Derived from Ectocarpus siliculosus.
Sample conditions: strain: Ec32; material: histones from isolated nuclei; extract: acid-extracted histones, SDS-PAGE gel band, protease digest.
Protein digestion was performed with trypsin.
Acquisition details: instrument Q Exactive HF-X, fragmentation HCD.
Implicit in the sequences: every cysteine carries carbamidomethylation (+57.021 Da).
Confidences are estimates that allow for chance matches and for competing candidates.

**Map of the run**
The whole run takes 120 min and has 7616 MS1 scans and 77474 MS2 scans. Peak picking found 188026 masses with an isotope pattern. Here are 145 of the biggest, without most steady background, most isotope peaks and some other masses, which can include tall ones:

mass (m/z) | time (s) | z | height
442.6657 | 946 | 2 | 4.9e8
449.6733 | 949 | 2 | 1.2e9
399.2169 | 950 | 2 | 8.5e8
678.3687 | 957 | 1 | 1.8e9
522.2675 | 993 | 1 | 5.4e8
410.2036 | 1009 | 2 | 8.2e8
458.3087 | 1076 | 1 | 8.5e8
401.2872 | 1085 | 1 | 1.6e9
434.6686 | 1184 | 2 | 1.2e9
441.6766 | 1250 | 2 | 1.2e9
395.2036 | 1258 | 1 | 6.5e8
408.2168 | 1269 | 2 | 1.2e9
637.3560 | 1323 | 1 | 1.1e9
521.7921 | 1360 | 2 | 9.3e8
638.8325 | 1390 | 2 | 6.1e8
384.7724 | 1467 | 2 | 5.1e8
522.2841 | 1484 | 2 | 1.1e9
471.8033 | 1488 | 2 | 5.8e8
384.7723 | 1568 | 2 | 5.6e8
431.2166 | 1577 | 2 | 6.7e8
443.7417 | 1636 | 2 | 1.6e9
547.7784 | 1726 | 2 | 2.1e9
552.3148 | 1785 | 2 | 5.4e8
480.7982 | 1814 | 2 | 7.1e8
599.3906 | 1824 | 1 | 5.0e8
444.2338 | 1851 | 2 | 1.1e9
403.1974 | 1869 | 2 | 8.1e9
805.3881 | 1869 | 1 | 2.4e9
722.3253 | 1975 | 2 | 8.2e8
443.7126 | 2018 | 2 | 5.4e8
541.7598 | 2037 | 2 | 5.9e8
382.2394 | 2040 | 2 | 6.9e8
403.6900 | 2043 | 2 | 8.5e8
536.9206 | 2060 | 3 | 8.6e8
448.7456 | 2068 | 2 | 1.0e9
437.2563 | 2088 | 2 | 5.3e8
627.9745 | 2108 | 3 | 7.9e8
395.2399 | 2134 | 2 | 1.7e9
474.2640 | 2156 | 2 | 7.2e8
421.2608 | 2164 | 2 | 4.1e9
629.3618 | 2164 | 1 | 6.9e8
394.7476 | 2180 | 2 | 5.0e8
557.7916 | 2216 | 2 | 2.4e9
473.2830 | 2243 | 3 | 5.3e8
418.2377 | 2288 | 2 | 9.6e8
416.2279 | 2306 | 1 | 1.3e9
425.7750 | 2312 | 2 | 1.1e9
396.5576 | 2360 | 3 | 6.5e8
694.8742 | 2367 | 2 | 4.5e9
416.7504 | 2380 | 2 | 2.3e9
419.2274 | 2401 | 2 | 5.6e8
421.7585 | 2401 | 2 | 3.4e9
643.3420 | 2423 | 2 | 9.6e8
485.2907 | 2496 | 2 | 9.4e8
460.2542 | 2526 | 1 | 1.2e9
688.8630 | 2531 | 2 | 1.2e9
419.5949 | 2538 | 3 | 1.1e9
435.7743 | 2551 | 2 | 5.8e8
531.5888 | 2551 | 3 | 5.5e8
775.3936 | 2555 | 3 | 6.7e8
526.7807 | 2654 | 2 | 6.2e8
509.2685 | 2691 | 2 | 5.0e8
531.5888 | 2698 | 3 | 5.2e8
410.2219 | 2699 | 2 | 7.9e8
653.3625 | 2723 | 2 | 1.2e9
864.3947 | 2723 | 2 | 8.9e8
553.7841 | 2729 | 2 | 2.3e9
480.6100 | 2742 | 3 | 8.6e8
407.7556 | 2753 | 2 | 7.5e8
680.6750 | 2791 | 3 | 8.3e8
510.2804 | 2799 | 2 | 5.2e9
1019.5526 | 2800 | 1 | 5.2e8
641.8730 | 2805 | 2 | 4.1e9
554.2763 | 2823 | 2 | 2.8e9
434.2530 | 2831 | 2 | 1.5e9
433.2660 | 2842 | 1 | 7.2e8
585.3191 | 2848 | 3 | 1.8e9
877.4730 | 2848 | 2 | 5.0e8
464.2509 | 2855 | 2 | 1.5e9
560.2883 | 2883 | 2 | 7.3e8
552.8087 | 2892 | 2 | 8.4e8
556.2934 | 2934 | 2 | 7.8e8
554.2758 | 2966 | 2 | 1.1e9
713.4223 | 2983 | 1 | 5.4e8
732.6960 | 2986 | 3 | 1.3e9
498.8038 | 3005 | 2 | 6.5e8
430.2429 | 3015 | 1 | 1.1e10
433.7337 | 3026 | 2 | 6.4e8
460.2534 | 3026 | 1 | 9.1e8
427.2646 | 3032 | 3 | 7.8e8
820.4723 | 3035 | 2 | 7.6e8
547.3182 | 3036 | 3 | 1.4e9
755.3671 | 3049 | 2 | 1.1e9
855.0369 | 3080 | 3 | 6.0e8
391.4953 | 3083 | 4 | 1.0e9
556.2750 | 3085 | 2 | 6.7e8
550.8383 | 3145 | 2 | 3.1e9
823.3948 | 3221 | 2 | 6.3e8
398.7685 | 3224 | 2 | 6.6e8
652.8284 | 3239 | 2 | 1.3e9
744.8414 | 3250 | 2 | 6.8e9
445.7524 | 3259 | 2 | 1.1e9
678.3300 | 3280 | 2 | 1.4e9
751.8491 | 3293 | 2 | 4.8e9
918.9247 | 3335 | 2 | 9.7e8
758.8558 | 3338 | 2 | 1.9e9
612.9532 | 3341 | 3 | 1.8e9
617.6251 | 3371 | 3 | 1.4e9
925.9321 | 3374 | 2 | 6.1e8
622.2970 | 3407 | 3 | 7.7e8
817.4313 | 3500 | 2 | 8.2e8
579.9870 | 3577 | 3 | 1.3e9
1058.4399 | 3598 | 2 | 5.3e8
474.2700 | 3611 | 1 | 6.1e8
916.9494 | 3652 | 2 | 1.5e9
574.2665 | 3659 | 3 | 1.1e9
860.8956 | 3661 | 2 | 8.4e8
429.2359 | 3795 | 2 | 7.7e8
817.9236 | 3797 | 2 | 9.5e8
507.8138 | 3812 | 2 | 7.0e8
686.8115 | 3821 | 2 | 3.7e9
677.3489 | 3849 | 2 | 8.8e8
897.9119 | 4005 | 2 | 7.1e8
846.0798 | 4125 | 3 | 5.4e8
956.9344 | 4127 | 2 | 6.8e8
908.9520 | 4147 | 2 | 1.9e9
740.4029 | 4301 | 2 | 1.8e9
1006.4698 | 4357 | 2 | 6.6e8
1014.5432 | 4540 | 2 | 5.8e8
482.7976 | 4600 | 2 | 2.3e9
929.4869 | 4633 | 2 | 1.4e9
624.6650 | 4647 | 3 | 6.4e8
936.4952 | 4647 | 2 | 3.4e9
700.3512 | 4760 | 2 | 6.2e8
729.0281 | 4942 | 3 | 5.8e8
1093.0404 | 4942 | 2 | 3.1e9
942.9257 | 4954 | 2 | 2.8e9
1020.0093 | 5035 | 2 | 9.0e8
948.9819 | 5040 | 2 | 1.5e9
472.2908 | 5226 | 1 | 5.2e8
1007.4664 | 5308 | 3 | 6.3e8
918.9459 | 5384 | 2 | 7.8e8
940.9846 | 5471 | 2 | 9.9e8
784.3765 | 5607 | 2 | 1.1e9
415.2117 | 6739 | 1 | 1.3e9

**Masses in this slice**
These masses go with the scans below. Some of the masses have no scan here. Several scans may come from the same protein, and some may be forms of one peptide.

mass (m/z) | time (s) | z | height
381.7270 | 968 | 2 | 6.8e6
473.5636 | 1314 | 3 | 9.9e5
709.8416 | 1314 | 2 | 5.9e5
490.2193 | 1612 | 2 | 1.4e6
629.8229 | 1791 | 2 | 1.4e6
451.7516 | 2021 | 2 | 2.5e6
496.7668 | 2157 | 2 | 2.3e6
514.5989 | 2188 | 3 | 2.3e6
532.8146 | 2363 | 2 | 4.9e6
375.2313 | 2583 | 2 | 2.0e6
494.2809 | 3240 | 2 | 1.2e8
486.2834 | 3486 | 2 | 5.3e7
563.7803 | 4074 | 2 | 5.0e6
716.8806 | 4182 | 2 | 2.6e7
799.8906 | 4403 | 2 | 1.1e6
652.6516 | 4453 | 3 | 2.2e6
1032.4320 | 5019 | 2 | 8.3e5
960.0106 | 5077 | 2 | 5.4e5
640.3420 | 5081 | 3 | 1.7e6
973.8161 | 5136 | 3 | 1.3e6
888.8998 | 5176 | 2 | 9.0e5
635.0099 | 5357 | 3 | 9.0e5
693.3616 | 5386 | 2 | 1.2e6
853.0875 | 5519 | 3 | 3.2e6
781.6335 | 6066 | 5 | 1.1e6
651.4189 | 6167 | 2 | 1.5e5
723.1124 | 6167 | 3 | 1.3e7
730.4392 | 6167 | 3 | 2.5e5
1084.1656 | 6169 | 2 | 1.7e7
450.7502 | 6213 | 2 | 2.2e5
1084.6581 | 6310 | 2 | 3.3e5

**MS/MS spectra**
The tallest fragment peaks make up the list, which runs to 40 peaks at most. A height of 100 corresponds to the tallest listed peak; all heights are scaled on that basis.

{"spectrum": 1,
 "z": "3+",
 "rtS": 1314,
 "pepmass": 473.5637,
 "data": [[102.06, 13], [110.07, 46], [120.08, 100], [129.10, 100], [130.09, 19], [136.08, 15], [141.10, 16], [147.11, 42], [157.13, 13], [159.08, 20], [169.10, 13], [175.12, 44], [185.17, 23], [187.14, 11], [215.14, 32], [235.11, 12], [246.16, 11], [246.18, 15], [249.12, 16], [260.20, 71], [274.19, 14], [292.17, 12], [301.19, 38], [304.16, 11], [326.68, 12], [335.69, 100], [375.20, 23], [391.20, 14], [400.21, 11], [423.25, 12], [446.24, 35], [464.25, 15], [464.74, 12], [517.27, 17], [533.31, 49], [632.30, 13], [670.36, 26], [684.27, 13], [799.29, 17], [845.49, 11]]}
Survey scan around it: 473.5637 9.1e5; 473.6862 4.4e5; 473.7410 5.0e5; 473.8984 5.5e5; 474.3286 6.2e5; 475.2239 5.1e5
Call: LVKDSDEDAAAER
Assignment confidence: 0.99
From: Gamma-soluble NSF attachment protein (Esi_0112_0030, D8LCZ2)
Peak identities: imm E 102.06; y(1) 175.12; a(2) 185.17; y(2) 304.16; y(3) 375.20; y(4) 446.24; y(5) 517.27; y(6) 632.30

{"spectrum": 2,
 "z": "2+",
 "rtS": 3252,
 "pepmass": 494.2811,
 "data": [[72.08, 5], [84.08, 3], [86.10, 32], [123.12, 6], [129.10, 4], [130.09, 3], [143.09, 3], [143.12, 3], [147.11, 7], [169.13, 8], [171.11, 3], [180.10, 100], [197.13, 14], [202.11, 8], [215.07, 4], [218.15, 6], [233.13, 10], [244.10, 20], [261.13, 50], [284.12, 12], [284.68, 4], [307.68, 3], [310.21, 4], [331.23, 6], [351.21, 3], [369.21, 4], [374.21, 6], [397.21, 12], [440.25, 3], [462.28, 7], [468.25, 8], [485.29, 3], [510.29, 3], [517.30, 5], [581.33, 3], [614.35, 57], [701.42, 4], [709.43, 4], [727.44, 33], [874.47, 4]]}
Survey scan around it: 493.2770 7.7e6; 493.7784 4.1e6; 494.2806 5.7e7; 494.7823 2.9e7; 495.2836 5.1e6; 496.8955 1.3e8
Call: LM(ox)LPGELAK
Assignment confidence: 0.99
From: Histone H2B (Esi_0037_0094, D7FWI8)
Peak identities: imm K-NH3 84.08; imm L/I 86.10; y(1)-H2O 129.10; y(1)-NH3 130.09; y(1) 147.11; b(2)-CH4SO 197.13; y(2) 218.15; a(2) 233.13; b(2) 261.13; internal PGE 284.12; y(6)++ 307.68; b(3)-CH4SO 310.21; y(3) 331.23; b(3) 374.21; internal LPGE 397.21; prec-CH4SO++ 462.28; internal PGELA 468.25; y(5) 517.30; y(6) 614.35; y(7)-H2O 709.43; y(7) 727.44; y(8) 874.47

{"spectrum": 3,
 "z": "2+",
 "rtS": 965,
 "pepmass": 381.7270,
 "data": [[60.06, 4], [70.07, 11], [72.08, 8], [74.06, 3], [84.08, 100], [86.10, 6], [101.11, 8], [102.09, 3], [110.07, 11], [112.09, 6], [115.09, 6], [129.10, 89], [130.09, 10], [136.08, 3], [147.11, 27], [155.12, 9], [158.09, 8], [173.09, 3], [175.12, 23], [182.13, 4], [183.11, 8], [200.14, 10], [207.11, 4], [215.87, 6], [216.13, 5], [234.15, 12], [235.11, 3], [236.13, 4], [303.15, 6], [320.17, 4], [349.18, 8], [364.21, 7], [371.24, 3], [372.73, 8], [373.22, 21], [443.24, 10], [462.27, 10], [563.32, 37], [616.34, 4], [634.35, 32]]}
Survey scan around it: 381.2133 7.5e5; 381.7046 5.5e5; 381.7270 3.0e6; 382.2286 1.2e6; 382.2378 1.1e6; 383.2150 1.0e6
Call: KATLSSR
Assignment confidence: 0.95
From: Histone H2B (Esi_0037_0094, D7FWI8)
Peak identities: imm T 74.06; imm K-NH3 84.08; imm L/I 86.10; a(1) 101.11; imm R-NH3 112.09; y(1)-NH3 158.09; y(1) 175.12; b(2)-H2O 182.13; b(2)-NH3 183.11; b(2) 200.14; prec-NH3++ 373.22; y(4) 462.27; y(5) 563.32; y(6)-H2O 616.34; y(6) 634.35

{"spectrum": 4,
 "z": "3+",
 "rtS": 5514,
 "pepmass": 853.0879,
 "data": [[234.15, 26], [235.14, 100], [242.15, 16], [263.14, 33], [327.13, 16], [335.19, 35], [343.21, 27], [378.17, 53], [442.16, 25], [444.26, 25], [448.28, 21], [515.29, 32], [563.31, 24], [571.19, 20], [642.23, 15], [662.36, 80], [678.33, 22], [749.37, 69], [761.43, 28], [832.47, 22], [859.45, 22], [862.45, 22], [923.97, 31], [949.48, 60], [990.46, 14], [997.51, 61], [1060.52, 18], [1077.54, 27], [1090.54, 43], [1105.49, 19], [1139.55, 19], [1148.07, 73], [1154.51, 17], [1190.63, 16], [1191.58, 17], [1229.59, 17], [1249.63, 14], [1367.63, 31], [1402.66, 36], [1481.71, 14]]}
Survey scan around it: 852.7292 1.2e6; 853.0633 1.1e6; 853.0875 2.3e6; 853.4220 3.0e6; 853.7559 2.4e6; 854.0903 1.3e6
Call: VYDWFEERLEIQSIADDITSK
Assignment confidence: 0.99
From: Cytochrome b6 (petB, D1J798)
Peak identities: y(2) 234.15; a(2) 235.14; b(2) 263.14; y(3) 335.19; b(3) 378.17; y(4) 448.28; y(5) 563.31; y(6) 678.33; y(7) 749.37; y(15)++ 859.45; y(8) 862.45; y(16)++ 923.97; y(9) 949.48; y(17)++ 997.51; y(10)-NH3 1060.52; y(10) 1077.54; y(18)++ 1090.54; y(19)-NH3++ 1139.55; y(19)++ 1148.07; y(11) 1190.63; y(20)++ 1229.59; b(10) 1367.63
Probably mixed in: QLLDFADM(ox)GFPNDDEAVFATPAR/3 at m/z 852.73, with b(2) 242.15; y(3) 343.21; y(4) 444.26; y(5) 515.29; y(6) 662.36; y(7) 761.43; y(8) 832.47; b(10) 1154.51; y(13) 1402.66

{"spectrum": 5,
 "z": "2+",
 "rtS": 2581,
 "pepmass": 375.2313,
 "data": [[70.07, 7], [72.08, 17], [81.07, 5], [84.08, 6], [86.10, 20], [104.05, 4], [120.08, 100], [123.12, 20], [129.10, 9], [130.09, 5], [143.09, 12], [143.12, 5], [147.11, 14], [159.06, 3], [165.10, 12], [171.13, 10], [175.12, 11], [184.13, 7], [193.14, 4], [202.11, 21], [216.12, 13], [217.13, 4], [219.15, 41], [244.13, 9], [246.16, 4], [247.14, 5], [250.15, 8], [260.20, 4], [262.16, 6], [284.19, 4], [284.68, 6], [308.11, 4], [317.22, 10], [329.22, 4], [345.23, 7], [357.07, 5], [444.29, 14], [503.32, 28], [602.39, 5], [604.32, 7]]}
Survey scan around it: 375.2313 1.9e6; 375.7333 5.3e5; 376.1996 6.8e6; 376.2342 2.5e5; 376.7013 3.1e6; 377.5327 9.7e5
Call: FVSVGLK
Assignment confidence: 0.99
From: Glyoxalase domain containing protein (Esi_0000_0252, D8LB56)
Peak identities: imm V 72.08; imm K-NH3 84.08; imm L/I 86.10; imm F 120.08; y(1)-H2O 129.10; y(1)-NH3 130.09; y(1) 147.11; a(2) 219.15; internal SVG 244.13; b(2) 247.14; y(2) 260.20; y(3) 317.22; y(5) 503.32; y(6) 602.39

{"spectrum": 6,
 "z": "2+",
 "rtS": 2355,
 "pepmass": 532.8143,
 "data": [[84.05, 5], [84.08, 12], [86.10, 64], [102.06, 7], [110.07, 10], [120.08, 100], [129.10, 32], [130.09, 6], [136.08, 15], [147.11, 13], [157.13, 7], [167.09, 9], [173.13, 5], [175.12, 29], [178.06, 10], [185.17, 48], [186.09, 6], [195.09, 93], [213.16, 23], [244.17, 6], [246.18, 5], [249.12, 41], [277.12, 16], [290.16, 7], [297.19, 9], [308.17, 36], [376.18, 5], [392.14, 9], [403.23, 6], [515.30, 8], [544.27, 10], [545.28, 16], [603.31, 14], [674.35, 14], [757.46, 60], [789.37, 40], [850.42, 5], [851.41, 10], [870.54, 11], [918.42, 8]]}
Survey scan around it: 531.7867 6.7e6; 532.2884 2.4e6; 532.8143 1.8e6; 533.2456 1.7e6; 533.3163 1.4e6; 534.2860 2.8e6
Call: GHLPLTSALR
Assignment confidence: 0.90
From: Uncharacterized protein (Esi_0380_0006, D7FZN7)
Peak identities: imm L/I 86.10; imm H 110.07; a(2) 167.09; y(1) 175.12; b(2) 195.09; b(3)-H2O 290.16; b(3) 308.17; y(7) 757.46; y(8) 870.54

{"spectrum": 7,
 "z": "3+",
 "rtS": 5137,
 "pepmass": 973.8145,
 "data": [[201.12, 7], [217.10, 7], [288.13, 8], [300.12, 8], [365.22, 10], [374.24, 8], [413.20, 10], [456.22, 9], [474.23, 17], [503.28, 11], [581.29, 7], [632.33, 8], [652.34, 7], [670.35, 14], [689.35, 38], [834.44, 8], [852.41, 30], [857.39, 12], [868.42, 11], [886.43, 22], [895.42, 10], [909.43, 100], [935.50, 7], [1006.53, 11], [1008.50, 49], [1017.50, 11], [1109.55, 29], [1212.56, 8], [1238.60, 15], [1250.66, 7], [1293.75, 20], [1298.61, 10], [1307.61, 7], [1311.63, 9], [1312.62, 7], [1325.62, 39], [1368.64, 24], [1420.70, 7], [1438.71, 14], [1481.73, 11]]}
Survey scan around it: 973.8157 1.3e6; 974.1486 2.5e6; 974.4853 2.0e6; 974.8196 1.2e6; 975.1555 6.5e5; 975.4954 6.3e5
Call: FSAPAPVSEPGDGVGLLSETVGYGEEQVK
Assignment confidence: 0.99
From: Glyoxalase domain containing protein (Esi_0000_0252, D8LB56)
Peak identities: internal LS 201.12; b(2)-H2O 217.10; b(3)-H2O 288.13; internal PAPV 365.22; y(3) 374.24; internal PVSE 413.20; b(5)-H2O 456.22; b(5) 474.23; y(4) 503.28; internal PAPVSE 581.29; y(5) 632.33; b(7)-H2O 652.34; b(7) 670.35; y(6) 689.35; y(7) 852.41; b(9)-H2O 868.42; b(9) 886.43; y(8) 909.43; y(9) 1008.50; y(20)++ 1017.50; y(10) 1109.55; b(13) 1212.56; y(11) 1238.60; y(12)-H2O 1307.61; b(14) 1311.63; y(12) 1325.62; b(15) 1368.64; y(13)-H2O 1420.70; y(13) 1438.71; b(16) 1481.73

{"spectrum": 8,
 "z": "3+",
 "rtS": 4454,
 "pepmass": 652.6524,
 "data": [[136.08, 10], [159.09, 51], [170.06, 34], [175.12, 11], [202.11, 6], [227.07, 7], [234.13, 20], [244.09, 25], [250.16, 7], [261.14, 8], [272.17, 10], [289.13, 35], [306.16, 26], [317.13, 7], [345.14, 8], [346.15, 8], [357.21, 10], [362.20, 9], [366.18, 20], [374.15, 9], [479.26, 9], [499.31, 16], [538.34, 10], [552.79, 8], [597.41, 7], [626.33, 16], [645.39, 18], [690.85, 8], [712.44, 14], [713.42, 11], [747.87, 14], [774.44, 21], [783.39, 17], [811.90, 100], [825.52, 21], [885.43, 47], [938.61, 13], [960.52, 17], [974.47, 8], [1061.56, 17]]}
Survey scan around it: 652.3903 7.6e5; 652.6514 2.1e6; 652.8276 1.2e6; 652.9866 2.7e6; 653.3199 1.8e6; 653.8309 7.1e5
Call: WFGANEFIYDVDRAPR
Assignment confidence: 0.99
From: Uncharacterized protein (Esi_0380_0006, D7FZN7)
Peak identities: imm Y 136.08; imm W 159.09; y(1) 175.12; y(4)++ 250.16; y(2) 272.17; a(2) 306.16; y(6)++ 357.21; y(4) 499.31; y(9)++ 552.79; y(10)++ 626.33; y(11)++ 690.85; y(12)++ 747.87; y(13)++ 783.39; y(14)++ 811.90; y(15)++ 885.43; y(8)-NH3 974.47
Probably mixed in: DQTWEGLLSGAK/2 at m/z 652.83, with b(2) 244.09; b(3) 345.14; y(4) 362.20; y(7) 645.39; y(8) 774.44; y(9) 960.52; y(10) 1061.56

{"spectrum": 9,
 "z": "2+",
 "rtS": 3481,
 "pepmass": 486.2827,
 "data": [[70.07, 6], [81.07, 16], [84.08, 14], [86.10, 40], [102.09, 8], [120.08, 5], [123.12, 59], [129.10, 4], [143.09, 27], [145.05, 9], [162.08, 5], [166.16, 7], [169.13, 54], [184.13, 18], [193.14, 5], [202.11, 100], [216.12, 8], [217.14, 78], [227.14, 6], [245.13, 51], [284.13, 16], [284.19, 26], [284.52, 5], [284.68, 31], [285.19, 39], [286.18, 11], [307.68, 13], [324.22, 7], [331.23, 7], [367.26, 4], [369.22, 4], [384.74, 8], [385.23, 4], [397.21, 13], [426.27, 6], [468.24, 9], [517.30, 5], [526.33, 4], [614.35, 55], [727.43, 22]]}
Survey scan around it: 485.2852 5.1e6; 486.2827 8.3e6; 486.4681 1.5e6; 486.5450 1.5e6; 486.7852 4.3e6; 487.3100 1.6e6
Against scan 2, the neutral mass is about 16.00 Da lighter. Shared peaks include scan 2's y(3), y(5), y(6), y(6)++ and y(7). Shifted by that mass: that scan's b(2) to 245.13.
Call: LMLPGELAK
Assignment confidence: 0.99
From: Histone H2B (Esi_0037_0094, D7FWI8)
Peak identities: imm P 70.07; imm K-NH3 84.08; imm L/I 86.10; y(1)-H2O 129.10; a(2) 217.14; b(2) 245.13; internal PGE 284.13; y(6)++ 307.68; y(3) 331.23; internal LPGE 397.21; internal PGELA 468.24; y(5) 517.30; y(6) 614.35; y(7) 727.43

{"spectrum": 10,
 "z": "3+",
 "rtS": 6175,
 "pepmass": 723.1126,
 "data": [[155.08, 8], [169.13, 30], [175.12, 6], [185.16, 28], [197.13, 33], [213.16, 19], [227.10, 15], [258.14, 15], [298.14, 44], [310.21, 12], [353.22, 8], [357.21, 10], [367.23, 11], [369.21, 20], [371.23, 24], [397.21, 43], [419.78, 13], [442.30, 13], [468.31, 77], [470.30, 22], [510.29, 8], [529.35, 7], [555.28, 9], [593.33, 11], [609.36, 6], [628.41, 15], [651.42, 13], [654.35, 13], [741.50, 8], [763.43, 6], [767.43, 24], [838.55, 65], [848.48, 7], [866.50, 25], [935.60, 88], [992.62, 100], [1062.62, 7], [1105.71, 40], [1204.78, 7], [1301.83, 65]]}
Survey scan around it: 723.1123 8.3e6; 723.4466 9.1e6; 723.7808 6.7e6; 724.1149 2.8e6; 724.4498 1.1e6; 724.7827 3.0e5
Call: IVTGVPEAVPVIGPPIVQLLR
Assignment confidence: 0.99
From: Cytochrome b6 (petB, D1J798)
Peak identities: internal GP 155.08; internal VP-CO 169.13; y(1) 175.12; a(2) 185.16; internal VP 197.13; b(2) 213.16; internal PE 227.10; internal VTG 258.14; internal PEA 298.14; internal PVI 310.21; b(4)-H2O 353.22; internal VTGV 357.21; internal AVPV 367.23; b(4) 371.23; internal VPEA 397.21; y(7)++ 419.78; a(5) 442.30; y(8)++ 468.31; b(5) 470.30; y(4) 529.35; internal PEAVPV 593.33; y(5) 628.41; y(12)++ 651.42; y(6) 741.50; b(8) 767.43; y(7) 838.55; b(9)-H2O 848.48; b(9) 866.50; y(8) 935.60; y(9) 992.62; b(11) 1062.62; y(10) 1105.71; y(11) 1204.78; y(12) 1301.83

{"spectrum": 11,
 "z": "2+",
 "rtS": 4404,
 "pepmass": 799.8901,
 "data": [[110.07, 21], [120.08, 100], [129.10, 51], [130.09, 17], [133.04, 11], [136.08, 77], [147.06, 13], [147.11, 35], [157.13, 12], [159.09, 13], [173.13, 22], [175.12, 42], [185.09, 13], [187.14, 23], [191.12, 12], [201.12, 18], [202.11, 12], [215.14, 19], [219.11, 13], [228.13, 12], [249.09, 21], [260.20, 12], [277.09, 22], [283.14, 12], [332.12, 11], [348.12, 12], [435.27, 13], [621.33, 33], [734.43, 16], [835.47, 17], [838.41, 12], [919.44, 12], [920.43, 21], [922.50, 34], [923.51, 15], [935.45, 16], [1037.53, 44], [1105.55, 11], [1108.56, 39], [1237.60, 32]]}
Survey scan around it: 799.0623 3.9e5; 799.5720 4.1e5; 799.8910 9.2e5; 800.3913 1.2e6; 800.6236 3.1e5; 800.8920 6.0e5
Call: LTM(ox)EADSTLGELFR
Assignment confidence: 0.99
From: Thioredoxin domain-containing protein (Esi_0043_0092, D8LN57)
Peak identities: imm F 120.08; y(1) 175.12; a(2) 187.14; b(2) 215.14; internal TM(ox) 249.09; internal M(ox)E 277.09; internal M(ox)EA 348.12; y(3) 435.27; y(5) 621.33; y(6) 734.43; y(7) 835.47; y(8) 922.50; y(9) 1037.53; y(10) 1108.56; y(11) 1237.60

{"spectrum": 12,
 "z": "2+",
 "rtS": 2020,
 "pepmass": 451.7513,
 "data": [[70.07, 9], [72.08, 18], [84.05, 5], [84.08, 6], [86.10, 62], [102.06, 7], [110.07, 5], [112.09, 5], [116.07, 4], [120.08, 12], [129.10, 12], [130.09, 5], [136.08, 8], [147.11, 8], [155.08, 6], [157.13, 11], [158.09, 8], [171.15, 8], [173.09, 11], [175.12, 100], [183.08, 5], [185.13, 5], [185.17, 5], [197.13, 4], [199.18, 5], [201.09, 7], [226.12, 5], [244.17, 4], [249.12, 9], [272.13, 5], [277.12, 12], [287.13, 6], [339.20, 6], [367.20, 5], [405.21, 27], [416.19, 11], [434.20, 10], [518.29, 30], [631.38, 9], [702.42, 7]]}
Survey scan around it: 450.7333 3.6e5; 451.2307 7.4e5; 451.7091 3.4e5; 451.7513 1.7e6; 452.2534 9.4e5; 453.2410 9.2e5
Call: EAALITER
Assignment confidence: 0.90
From: Gamma-soluble NSF attachment protein (Esi_0112_0030, D8LCZ2)
Peak identities: imm E-H2O 84.05; imm L/I 86.10; a(1) 102.06; imm R-NH3 112.09; internal AL-CO 157.13; y(1)-NH3 158.09; a(2) 173.09; y(1) 175.12; b(2)-H2O 183.08; internal AL 185.13; b(2) 201.09; b(3) 272.13; y(2)-NH3 287.13; b(4)-H2O 367.20; y(3) 405.21; y(4) 518.29; y(5) 631.38; y(6) 702.42

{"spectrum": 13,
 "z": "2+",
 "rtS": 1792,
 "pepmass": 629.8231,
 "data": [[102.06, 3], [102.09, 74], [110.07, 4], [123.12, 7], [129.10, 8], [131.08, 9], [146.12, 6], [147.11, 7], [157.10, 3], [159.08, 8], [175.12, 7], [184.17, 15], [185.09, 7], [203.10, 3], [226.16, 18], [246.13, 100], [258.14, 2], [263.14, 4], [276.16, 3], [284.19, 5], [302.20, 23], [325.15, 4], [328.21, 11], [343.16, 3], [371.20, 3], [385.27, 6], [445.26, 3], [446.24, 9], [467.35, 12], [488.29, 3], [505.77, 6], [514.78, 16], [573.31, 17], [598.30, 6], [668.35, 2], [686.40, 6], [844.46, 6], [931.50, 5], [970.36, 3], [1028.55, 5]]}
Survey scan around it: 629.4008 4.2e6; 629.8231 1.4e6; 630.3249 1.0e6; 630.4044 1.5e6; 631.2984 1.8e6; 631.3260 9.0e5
Call: ETPSGTIGAAQAR
Assignment confidence: 0.99
From: Gamma-soluble NSF attachment protein (Esi_0112_0030, D8LCZ2)
Peak identities: a(1) 102.06; y(1) 175.12; a(2) 203.10; y(4) 445.26; y(11)-H2O++ 505.77; y(11)++ 514.78; y(6) 573.31; y(7) 686.40; y(9) 844.46; y(10) 931.50; y(11) 1028.55

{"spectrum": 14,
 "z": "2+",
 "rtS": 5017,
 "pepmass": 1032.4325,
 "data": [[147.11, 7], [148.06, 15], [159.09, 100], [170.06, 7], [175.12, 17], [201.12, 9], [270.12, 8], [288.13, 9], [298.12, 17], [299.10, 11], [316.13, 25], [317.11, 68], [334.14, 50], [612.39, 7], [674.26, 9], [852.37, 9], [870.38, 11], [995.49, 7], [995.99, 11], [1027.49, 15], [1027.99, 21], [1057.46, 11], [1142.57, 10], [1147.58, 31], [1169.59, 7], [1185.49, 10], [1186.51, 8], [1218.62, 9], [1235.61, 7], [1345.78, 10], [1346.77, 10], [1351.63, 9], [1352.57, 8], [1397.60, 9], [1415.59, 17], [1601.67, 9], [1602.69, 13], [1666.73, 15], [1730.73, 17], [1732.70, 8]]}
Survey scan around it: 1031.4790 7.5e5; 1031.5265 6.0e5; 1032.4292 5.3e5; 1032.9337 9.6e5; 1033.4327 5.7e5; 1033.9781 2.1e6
Call: ELM(ox)M(ox)HPVWETEWEWE
Assignment confidence: 0.85
From: Uncharacterized protein (Esi_0380_0006, D7FZN7)
Peak identities: y(1) 148.06; imm W 159.09; y(2)-H2O 316.13; y(2) 334.14; b(5) 674.26; b(7)-H2O 852.37; b(7) 870.38; b(9) 1185.49; b(11)-H2O 1397.60; b(11) 1415.59; b(12) 1601.67; b(13) 1730.73

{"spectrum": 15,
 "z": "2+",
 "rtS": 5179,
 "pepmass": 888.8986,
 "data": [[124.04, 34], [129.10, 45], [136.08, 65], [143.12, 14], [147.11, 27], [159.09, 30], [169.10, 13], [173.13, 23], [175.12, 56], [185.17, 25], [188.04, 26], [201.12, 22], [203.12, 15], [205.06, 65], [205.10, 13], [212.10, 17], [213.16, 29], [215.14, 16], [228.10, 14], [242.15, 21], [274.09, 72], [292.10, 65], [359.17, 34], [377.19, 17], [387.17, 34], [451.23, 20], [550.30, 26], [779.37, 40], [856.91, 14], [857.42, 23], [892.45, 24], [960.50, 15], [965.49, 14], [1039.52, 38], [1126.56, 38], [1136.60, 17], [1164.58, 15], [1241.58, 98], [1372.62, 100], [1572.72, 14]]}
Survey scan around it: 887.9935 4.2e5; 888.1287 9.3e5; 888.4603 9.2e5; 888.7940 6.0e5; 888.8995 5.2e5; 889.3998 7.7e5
Call: GM(ox)SIMN(deam)SFINDVFER
Assignment confidence: 0.99
From: Histone H2B (Esi_0037_0094, D7FWI8)
Peak identities: internal SI-CO 173.13; y(1) 175.12; internal SI 201.12; b(2) 205.06; b(3)-CH4SO 228.10; b(3)-H2O 274.09; b(3) 292.10; b(4)-H2O 387.17; y(3) 451.23; y(4) 550.30; y(6) 779.37; y(7) 892.45; y(8) 1039.52; y(9) 1126.56; y(10) 1241.58; y(11) 1372.62; y(13) 1572.72

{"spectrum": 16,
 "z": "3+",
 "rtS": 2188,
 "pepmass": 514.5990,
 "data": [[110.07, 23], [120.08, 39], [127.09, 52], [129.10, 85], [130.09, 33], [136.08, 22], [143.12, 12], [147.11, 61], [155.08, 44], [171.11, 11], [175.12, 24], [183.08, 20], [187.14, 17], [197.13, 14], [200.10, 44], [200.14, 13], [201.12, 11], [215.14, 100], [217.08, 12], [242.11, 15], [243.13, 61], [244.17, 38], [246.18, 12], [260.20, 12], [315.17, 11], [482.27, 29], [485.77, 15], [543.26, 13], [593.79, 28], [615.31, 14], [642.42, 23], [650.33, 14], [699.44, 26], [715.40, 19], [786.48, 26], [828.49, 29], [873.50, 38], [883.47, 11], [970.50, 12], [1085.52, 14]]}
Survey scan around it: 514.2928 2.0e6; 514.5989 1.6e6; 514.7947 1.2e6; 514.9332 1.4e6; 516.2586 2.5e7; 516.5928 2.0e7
Call: LEITDSSGGHEAVVK
Assignment confidence: 0.99
From: Thioredoxin domain-containing protein (Esi_0043_0092, D8LN57)
Peak identities: imm H 110.07; y(1)-H2O 129.10; y(1)-NH3 130.09; y(1) 147.11; a(2) 215.14; b(2) 243.13; y(2) 246.18; y(11)++ 543.26; y(12)++ 593.79; y(13)++ 650.33; y(9) 883.47; y(10) 970.50; y(11) 1085.52

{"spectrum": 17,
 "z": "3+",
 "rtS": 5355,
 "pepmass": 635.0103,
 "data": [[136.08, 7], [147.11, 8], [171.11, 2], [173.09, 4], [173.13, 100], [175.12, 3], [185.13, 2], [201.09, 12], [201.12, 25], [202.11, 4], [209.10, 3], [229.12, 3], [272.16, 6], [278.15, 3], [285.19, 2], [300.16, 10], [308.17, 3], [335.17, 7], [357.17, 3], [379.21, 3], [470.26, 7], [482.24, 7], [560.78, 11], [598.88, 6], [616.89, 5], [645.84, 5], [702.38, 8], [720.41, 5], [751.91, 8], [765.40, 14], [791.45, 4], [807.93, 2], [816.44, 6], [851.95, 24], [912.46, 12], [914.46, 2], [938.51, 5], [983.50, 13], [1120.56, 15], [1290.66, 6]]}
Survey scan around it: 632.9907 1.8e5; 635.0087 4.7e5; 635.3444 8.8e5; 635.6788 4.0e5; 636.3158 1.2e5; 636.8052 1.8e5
Call: SIAEVLGIHAFPSVFGMK
Assignment confidence: 0.99
From: Thioredoxin domain-containing protein (Esi_0043_0092, D8LN57)
Peak identities: y(1) 147.11; internal LG 171.11; internal AE-CO 173.09; a(2) 173.13; internal IA 185.13; internal AE 201.09; b(2) 201.12; internal HA 209.10; internal EV 229.12; b(3) 272.16; y(2) 278.15; internal AEV 300.16; internal GIH 308.17; y(3) 335.17; internal GIHA 379.21; y(4) 482.24; y(10)++ 560.78; y(12)++ 645.84; y(13)++ 702.38; y(14)++ 751.91; y(7) 765.40; y(15)++ 816.44; y(16)++ 851.95; y(8) 912.46; y(9) 983.50; y(10) 1120.56; y(12) 1290.66

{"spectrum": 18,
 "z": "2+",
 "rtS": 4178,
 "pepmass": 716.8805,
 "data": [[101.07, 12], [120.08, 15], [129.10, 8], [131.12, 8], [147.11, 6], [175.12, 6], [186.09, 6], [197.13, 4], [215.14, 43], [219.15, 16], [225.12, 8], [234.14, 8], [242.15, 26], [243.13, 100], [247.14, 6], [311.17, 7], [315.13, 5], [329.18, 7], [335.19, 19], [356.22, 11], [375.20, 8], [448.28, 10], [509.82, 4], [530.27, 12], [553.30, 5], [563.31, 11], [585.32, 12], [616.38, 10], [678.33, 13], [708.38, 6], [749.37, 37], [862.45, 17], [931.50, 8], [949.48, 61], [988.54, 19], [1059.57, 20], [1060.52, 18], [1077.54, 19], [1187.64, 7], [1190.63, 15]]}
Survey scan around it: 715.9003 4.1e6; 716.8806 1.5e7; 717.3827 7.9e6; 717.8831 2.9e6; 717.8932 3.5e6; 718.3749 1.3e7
Relative to scan 4, the neutral mass is about 1124.50 Da lighter. The peaks in common include scan 4's y(4), y(5), y(6), y(7), y(8), y(9), y(10) and y(11). Moved by the same mass: that scan's b(10) to 243.13 (b(2) here).
Call: LEIQSIADDITSK
Assignment confidence: 0.99
From: Cytochrome b6 (petB, D1J798)
Peak identities: imm Q 101.07; y(1)-H2O 129.10; y(1) 147.11; a(2) 215.14; b(2)-H2O 225.12; y(2) 234.14; internal IQ 242.15; b(2) 243.13; internal IQS-H2O 311.17; internal IQS 329.18; y(3) 335.19; b(3) 356.22; y(4) 448.28; y(10)-H2O++ 530.27; b(5)-H2O 553.30; y(5) 563.31; y(6) 678.33; y(7) 749.37; y(8) 862.45; y(9) 949.48; y(10)-NH3 1060.52; y(10) 1077.54; y(11) 1190.63
Probably mixed in: FVQAGSEVSALLGR/2 at m/z 717.39, with y(1) 175.12; b(2) 247.14; b(3) 375.20; y(6) 616.38; y(10) 988.54; y(12) 1187.64

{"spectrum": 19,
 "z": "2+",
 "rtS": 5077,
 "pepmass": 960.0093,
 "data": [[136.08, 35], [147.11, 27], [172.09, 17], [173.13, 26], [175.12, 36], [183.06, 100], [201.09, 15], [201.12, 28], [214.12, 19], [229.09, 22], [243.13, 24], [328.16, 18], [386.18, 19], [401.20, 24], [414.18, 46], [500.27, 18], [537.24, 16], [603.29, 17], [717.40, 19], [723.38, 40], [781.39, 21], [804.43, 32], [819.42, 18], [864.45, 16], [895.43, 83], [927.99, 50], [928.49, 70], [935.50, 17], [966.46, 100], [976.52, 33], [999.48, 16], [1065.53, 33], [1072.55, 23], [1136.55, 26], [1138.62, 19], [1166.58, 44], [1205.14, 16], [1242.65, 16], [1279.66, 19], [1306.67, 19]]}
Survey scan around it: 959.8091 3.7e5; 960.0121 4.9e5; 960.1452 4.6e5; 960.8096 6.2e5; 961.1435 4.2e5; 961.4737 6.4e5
Relative to scan 17, the neutral mass is about 15.99 Da heavier. The peaks in common include that scan's b(2) and y(1). Shifted by that mass: scan 17's y(7) to 781.39, y(9) to 999.48, y(10) to 1136.55, y(12) to 1306.67.
Call: SIAEVLGIHAFPSVFGM(ox)K
Assignment confidence: 0.90
From: Thioredoxin domain-containing protein (Esi_0043_0092, D8LN57)
Peak identities: y(1) 147.11; a(2) 173.13; b(2) 201.12; b(4) 401.20; b(5) 500.27; y(7)-CH4SO 717.40; y(7) 781.39; b(16)-H2O++ 804.43; y(9)-CH4SO 935.50; y(9) 999.48; y(10)-CH4SO 1072.55; y(10) 1136.55; b(11) 1138.62; y(12) 1306.67

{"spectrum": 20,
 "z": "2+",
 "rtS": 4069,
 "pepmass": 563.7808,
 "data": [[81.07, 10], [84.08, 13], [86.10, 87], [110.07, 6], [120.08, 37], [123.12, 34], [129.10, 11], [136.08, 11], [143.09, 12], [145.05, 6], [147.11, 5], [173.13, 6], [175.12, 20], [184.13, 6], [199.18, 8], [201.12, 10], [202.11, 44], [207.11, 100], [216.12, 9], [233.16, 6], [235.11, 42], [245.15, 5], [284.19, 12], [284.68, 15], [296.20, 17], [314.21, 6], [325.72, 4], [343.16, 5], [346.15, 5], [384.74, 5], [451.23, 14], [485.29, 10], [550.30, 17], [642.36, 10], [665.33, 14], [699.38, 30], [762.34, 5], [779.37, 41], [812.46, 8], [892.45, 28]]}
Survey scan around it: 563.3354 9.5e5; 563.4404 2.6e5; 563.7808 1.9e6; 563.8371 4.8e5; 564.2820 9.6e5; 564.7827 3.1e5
Compared with scan 15, this peptide measures about 650.24 Da lighter. The peaks in common include that scan's y(1), y(3), y(4), y(6) and y(7).
Call: SFINDVFER
Assignment confidence: 0.99
From: Histone H2B (Esi_0037_0094, D7FWI8)
Peak identities: imm L/I 86.10; imm F 120.08; y(1) 175.12; a(2) 207.11; b(2) 235.11; internal IND 343.16; y(3) 451.23; y(4) 550.30; y(5) 665.33; y(6)-NH3 762.34; y(6) 779.37; y(7) 892.45

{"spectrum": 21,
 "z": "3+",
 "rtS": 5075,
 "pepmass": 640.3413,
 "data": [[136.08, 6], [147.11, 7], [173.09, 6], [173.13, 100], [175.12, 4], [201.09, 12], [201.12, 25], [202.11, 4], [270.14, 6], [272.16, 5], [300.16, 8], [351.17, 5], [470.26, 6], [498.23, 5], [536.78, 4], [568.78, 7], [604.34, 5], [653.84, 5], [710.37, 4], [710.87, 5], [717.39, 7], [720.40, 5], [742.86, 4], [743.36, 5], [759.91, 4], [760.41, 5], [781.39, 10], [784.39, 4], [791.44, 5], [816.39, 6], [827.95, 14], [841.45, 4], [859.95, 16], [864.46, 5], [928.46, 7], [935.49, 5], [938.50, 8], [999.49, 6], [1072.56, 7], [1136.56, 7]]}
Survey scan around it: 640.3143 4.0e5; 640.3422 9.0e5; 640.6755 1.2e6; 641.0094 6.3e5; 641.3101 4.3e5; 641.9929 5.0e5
The same neutral mass as scan 19, at another charge and at about the same time. Recurring here: that scan's b(2), y(1), y(7), y(9) and y(10).
Call: SIAEVLGIHAFPSVFGM(ox)K
Assignment confidence: 0.99
From: Thioredoxin domain-containing protein (Esi_0043_0092, D8LN57)
Peak identities: y(1) 147.11; internal AE-CO 173.09; a(2) 173.13; internal AE 201.09; b(2) 201.12; b(3) 272.16; internal AEV 300.16; y(3) 351.17; y(4) 498.23; y(10)-CH4SO++ 536.78; y(10)++ 568.78; y(12)++ 653.84; y(13)++ 710.37; y(13)++ isotope 710.87; y(7)-CH4SO 717.39; y(14)++ 759.91; y(14)++ isotope 760.41; y(7) 781.39; y(16)-CH4SO++ 827.95; y(16)++ 859.95; y(8)-CH4SO 864.46; y(8) 928.46; y(9)-CH4SO 935.49; y(9) 999.49; y(10)-CH4SO 1072.56; y(10) 1136.56

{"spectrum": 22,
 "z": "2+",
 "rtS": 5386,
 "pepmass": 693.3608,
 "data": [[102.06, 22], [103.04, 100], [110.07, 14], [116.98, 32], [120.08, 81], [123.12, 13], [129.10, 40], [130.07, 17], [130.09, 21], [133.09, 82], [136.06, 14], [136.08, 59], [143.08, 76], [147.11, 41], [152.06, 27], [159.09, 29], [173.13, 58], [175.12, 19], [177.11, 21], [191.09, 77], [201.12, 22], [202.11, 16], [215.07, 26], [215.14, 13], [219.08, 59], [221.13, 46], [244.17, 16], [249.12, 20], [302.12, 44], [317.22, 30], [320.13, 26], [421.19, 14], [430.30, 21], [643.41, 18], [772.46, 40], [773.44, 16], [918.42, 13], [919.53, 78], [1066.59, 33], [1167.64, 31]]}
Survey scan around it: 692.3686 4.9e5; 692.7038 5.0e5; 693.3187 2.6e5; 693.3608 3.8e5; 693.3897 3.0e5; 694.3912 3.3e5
Call: SMTFFENVLGLK
Assignment confidence: 0.99
From: Glyoxalase domain containing protein (Esi_0000_0252, D8LB56)
Peak identities: imm E 102.06; imm F 120.08; y(1)-H2O 129.10; y(1)-NH3 130.09; y(1) 147.11; a(2) 191.09; b(2) 219.08; internal TF-CO 221.13; internal TF 249.12; b(3)-H2O 302.12; y(3) 317.22; b(3) 320.13; y(4) 430.30; y(6) 643.41; y(7) 772.46; y(8) 919.53; y(9) 1066.59; y(10) 1167.64

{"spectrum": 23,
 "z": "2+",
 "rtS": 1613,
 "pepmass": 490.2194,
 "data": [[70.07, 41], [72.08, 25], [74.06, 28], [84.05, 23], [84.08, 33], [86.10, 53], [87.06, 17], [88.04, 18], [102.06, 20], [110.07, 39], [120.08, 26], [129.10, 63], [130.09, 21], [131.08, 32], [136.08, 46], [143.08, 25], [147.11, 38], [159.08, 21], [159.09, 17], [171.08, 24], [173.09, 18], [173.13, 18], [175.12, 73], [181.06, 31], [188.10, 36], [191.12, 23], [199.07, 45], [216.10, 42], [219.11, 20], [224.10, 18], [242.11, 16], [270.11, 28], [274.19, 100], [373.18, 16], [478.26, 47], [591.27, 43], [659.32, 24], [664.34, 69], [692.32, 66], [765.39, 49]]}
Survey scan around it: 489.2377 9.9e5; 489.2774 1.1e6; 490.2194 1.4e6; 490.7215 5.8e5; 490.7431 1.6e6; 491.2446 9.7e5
Call: no confident match

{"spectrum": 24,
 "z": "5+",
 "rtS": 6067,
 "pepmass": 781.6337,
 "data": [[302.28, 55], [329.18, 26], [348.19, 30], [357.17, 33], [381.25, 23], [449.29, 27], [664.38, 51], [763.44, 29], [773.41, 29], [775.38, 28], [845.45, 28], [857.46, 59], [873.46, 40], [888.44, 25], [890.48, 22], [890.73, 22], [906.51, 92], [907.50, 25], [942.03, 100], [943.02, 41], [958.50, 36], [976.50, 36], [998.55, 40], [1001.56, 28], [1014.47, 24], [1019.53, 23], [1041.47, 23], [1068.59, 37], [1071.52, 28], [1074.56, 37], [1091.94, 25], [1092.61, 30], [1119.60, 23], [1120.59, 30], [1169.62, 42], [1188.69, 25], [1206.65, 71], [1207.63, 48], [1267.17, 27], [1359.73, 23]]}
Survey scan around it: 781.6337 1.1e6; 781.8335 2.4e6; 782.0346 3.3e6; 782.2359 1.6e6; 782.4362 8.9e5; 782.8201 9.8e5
Call: unassigned

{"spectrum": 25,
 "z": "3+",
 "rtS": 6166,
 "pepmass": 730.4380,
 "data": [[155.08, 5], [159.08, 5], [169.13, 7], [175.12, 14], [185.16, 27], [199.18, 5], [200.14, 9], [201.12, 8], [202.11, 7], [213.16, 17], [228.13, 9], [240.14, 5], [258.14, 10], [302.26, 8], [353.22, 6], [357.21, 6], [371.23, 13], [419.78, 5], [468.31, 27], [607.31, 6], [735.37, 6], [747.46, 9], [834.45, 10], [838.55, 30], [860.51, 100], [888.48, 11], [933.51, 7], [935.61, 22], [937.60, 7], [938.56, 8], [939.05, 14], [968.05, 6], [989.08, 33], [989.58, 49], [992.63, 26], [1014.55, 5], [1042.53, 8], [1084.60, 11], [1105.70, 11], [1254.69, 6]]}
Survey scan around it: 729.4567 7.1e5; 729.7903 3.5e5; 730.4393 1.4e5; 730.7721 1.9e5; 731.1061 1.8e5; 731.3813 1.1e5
Compared with scan 10, the neutral mass is about 21.98 Da heavier. The peaks in common include scan 10's b(4), y(1), y(7), y(7)++, y(8), y(8)++, y(9) and y(10). Moved by the same mass: that scan's b(9) to 888.48, b(11) to 1084.60.
Call: IVTGVPEAVPVIGPPIVQLLR with a sodium ion in place of a proton (+21.982 Da) (unlocalised)
Assignment confidence: 0.90
From: Cytochrome b6 (petB, D1J798)
Peak identities: internal GP 155.08; internal TG 159.08; y(1) 175.12; a(2) 185.16; internal VQ-CO 200.14; internal VT 201.12; b(2) 213.16; internal VQ 228.13; internal VTG-H2O 240.14; internal VTG 258.14; b(4)-H2O 353.22; internal VTGV 357.21; b(4) 371.23; y(7)++ 419.78; y(8)++ 468.31; y(7) 838.55; y(16)++ 860.51; b(9) 888.48; y(8) 935.61; y(18)++ 938.56; y(19)++ 989.08; y(19)++ isotope 989.58; y(9) 992.63; b(11) 1084.60; y(10) 1105.70; b(13) 1254.69

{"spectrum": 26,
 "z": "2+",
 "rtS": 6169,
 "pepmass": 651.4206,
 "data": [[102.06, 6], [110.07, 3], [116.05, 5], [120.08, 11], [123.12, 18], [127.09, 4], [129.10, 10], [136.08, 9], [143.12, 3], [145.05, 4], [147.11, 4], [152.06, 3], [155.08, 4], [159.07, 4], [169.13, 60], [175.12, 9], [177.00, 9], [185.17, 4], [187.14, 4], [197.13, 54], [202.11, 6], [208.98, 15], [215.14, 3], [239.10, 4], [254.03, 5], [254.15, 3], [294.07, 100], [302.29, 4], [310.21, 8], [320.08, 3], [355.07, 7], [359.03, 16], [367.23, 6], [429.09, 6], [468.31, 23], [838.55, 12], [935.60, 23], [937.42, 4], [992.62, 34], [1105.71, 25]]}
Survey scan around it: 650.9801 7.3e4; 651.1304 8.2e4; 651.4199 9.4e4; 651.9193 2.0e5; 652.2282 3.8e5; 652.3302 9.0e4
Relative to scan 10, the neutral mass is about 865.49 Da lighter. The two peak together, so the shorter may have broken off the longer in the ion source. The peaks in common include that scan's y(1), y(7), y(8), y(8)++, y(9) and y(10). Moved by the same mass: scan 10's b(11) to 197.13 (b(2) here).
Call: PVIGPPIVQLLR
Assignment confidence: 0.80
From: Cytochrome b6 (petB, D1J798), if the peptide is right
Peak identities: internal GP-CO 127.09; internal GP 155.08; a(2) 169.13; y(1) 175.12; b(2) 197.13; b(3) 310.21; b(4) 367.23; y(8)++ 468.31; y(7) 838.55; y(8) 935.60; y(9) 992.62; y(10) 1105.71

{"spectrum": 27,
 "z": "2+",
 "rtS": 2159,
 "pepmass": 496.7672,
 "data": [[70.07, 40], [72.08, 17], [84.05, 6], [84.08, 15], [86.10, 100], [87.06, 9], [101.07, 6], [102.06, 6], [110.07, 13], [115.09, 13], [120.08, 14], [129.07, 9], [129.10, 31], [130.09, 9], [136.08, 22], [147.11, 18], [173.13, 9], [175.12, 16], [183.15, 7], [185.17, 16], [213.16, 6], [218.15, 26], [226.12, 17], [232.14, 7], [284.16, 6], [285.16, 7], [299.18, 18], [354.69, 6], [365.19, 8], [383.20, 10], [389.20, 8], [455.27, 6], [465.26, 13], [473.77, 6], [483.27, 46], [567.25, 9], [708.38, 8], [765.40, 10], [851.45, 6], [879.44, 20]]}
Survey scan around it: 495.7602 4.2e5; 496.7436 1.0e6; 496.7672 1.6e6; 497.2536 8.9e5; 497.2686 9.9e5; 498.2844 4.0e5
Call: LGGGRVYDR
Assignment confidence: 0.35
From: BAH domain-containing protein (Esi_0271_0014, D8LJT4), if the peptide is right
Peak identities: imm V 72.08; imm L/I 86.10; imm Y 136.08; y(1) 175.12; b(4) 285.16; y(5)++ 354.69; y(6)++ 383.20; y(5) 708.38; y(6) 765.40; y(8) 879.44

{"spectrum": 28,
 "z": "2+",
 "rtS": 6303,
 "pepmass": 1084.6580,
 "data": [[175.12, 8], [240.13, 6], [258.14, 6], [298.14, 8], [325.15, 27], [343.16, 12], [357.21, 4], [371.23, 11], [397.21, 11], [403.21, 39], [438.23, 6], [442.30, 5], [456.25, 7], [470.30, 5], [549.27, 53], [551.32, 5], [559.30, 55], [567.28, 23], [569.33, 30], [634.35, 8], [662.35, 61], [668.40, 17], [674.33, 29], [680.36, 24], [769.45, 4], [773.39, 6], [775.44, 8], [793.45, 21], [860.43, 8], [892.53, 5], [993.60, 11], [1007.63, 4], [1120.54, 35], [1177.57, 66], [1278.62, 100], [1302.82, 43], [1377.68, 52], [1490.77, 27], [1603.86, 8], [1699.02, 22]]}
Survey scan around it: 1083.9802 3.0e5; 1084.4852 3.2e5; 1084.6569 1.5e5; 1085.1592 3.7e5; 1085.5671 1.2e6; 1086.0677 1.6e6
Compared with scan 10, the neutral mass is about 0.99 Da heavier. The peaks in common include that scan's b(4), b(5) and y(1). Moved by the same mass: that scan's y(12) to 1302.82.
Call: IVTGVPEAVPVIGPPIVQ(deam)LLR
Assignment confidence: 0.50
From: Cytochrome b6 (petB, D1J798), if the peptide is right
Peak identities: y(1) 175.12; b(4) 371.23; a(5) 442.30; b(5) 470.30; y(12) 1302.82; y(16) 1699.02

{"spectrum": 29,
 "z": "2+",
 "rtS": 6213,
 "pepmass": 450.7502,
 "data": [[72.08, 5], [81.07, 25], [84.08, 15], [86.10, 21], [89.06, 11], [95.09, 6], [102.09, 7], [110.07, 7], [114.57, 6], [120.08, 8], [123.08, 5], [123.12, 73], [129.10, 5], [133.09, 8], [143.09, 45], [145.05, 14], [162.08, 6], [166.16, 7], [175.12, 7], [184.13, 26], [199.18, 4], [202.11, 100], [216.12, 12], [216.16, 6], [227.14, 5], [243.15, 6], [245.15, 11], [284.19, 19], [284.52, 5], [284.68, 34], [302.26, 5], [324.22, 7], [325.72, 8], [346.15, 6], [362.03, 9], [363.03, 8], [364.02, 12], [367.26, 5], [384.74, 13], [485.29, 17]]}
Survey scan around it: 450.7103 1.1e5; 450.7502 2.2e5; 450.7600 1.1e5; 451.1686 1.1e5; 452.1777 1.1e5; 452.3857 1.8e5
Call: unassigned

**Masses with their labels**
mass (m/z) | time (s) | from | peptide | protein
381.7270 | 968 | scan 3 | KATLSSR | Histone H2B (D7FWI8)
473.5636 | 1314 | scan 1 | LVKDSDEDAAAER | Gamma-soluble NSF attachment protein (D8LCZ2)
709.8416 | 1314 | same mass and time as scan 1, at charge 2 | LVKDSDEDAAAER | Gamma-soluble NSF attachment protein (D8LCZ2)
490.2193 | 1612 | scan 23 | unlabelled | -
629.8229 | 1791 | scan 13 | ETPSGTIGAAQAR | Gamma-soluble NSF attachment protein (D8LCZ2)
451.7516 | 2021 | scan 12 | EAALITER | Gamma-soluble NSF attachment protein (D8LCZ2)
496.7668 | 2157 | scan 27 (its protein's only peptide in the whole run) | LGGGRVYDR (only a guess) | BAH domain-containing protein (D8LJT4), if the peptide is right (rests on one peptide)
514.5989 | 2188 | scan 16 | LEITDSSGGHEAVVK | Thioredoxin domain-containing protein (D8LN57)
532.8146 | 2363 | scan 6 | GHLPLTSALR | Uncharacterized protein (D7FZN7)
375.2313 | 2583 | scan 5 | FVSVGLK | Glyoxalase domain containing protein (D8LB56)
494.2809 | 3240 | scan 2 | LM(ox)LPGELAK | Histone H2B (D7FWI8)
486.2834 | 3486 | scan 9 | LMLPGELAK | Histone H2B (D7FWI8)
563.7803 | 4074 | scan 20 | SFINDVFER | Histone H2B (D7FWI8)
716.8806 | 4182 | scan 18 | LEIQSIADDITSK | petB
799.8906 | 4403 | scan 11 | LTM(ox)EADSTLGELFR | Thioredoxin domain-containing protein (D8LN57)
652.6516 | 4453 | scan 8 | WFGANEFIYDVDRAPR | Uncharacterized protein (D7FZN7)
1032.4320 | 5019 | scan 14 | ELM(ox)M(ox)HPVWETEWEWE | Uncharacterized protein (D7FZN7)
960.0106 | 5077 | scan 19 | SIAEVLGIHAFPSVFGM(ox)K | Thioredoxin domain-containing protein (D8LN57)
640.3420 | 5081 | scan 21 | SIAEVLGIHAFPSVFGM(ox)K | Thioredoxin domain-containing protein (D8LN57)
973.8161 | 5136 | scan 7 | FSAPAPVSEPGDGVGLLSETVGYGEEQVK | Glyoxalase domain containing protein (D8LB56)
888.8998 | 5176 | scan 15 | GM(ox)SIMN(deam)SFINDVFER | Histone H2B (D7FWI8)
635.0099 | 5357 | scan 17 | SIAEVLGIHAFPSVFGMK | Thioredoxin domain-containing protein (D8LN57)
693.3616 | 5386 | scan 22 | SMTFFENVLGLK | Glyoxalase domain containing protein (D8LB56)
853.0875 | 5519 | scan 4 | VYDWFEERLEIQSIADDITSK | petB
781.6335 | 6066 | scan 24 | unlabelled | -
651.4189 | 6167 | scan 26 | PVIGPPIVQLLR (uncertain) | petB, if the peptide is right
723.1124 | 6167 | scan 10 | IVTGVPEAVPVIGPPIVQLLR | petB
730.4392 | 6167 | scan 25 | IVTGVPEAVPVIGPPIVQLLR plus a sodium ion in place of a proton (+21.982 Da), site not determined | petB
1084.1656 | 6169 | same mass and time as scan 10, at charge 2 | IVTGVPEAVPVIGPPIVQLLR | petB
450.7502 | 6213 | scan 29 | unlabelled | -
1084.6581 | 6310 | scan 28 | IVTGVPEAVPVIGPPIVQ(deam)LLR (uncertain) | petB, if the peptide is right

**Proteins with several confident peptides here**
- Scans 1, 12 and 13: 3 peptides of Gamma-soluble NSF attachment protein (Esi_0112_0030, D8LCZ2). These scans cover residues 142-149, 186-198 and 362-374 of its 594 residues.
- Scans 2, 3, 9, 15 and 20: 4 peptides of Histone H2B (Esi_0037_0094, D7FWI8). These scans cover residues 50-64, 78-84 and 92-100 of its 116 residues.
- Scans 4, 10, 18 and 25: 3 peptides of Cytochrome b6 (petB, D1J798). These scans cover residues 4-24 and 150-170 of its 215 residues. Scans 26 and 28 may belong here too.
- Scans 5, 7 and 22: 3 peptides of Glyoxalase domain containing protein (Esi_0000_0252, D8LB56). These scans cover residues 24-35, 145-151 and 171-199 of its 428 residues.
- Scans 6, 8 and 14: 3 peptides of Uncharacterized protein (Esi_0380_0006, D7FZN7). These scans cover residues 28-53 and 60-74 of its 74 residues.
- Scans 11, 16, 17, 19 and 21: 3 peptides of Thioredoxin domain-containing protein (Esi_0043_0092, D8LN57). These scans cover residues 586-603 and 833-861 of its 1154 residues.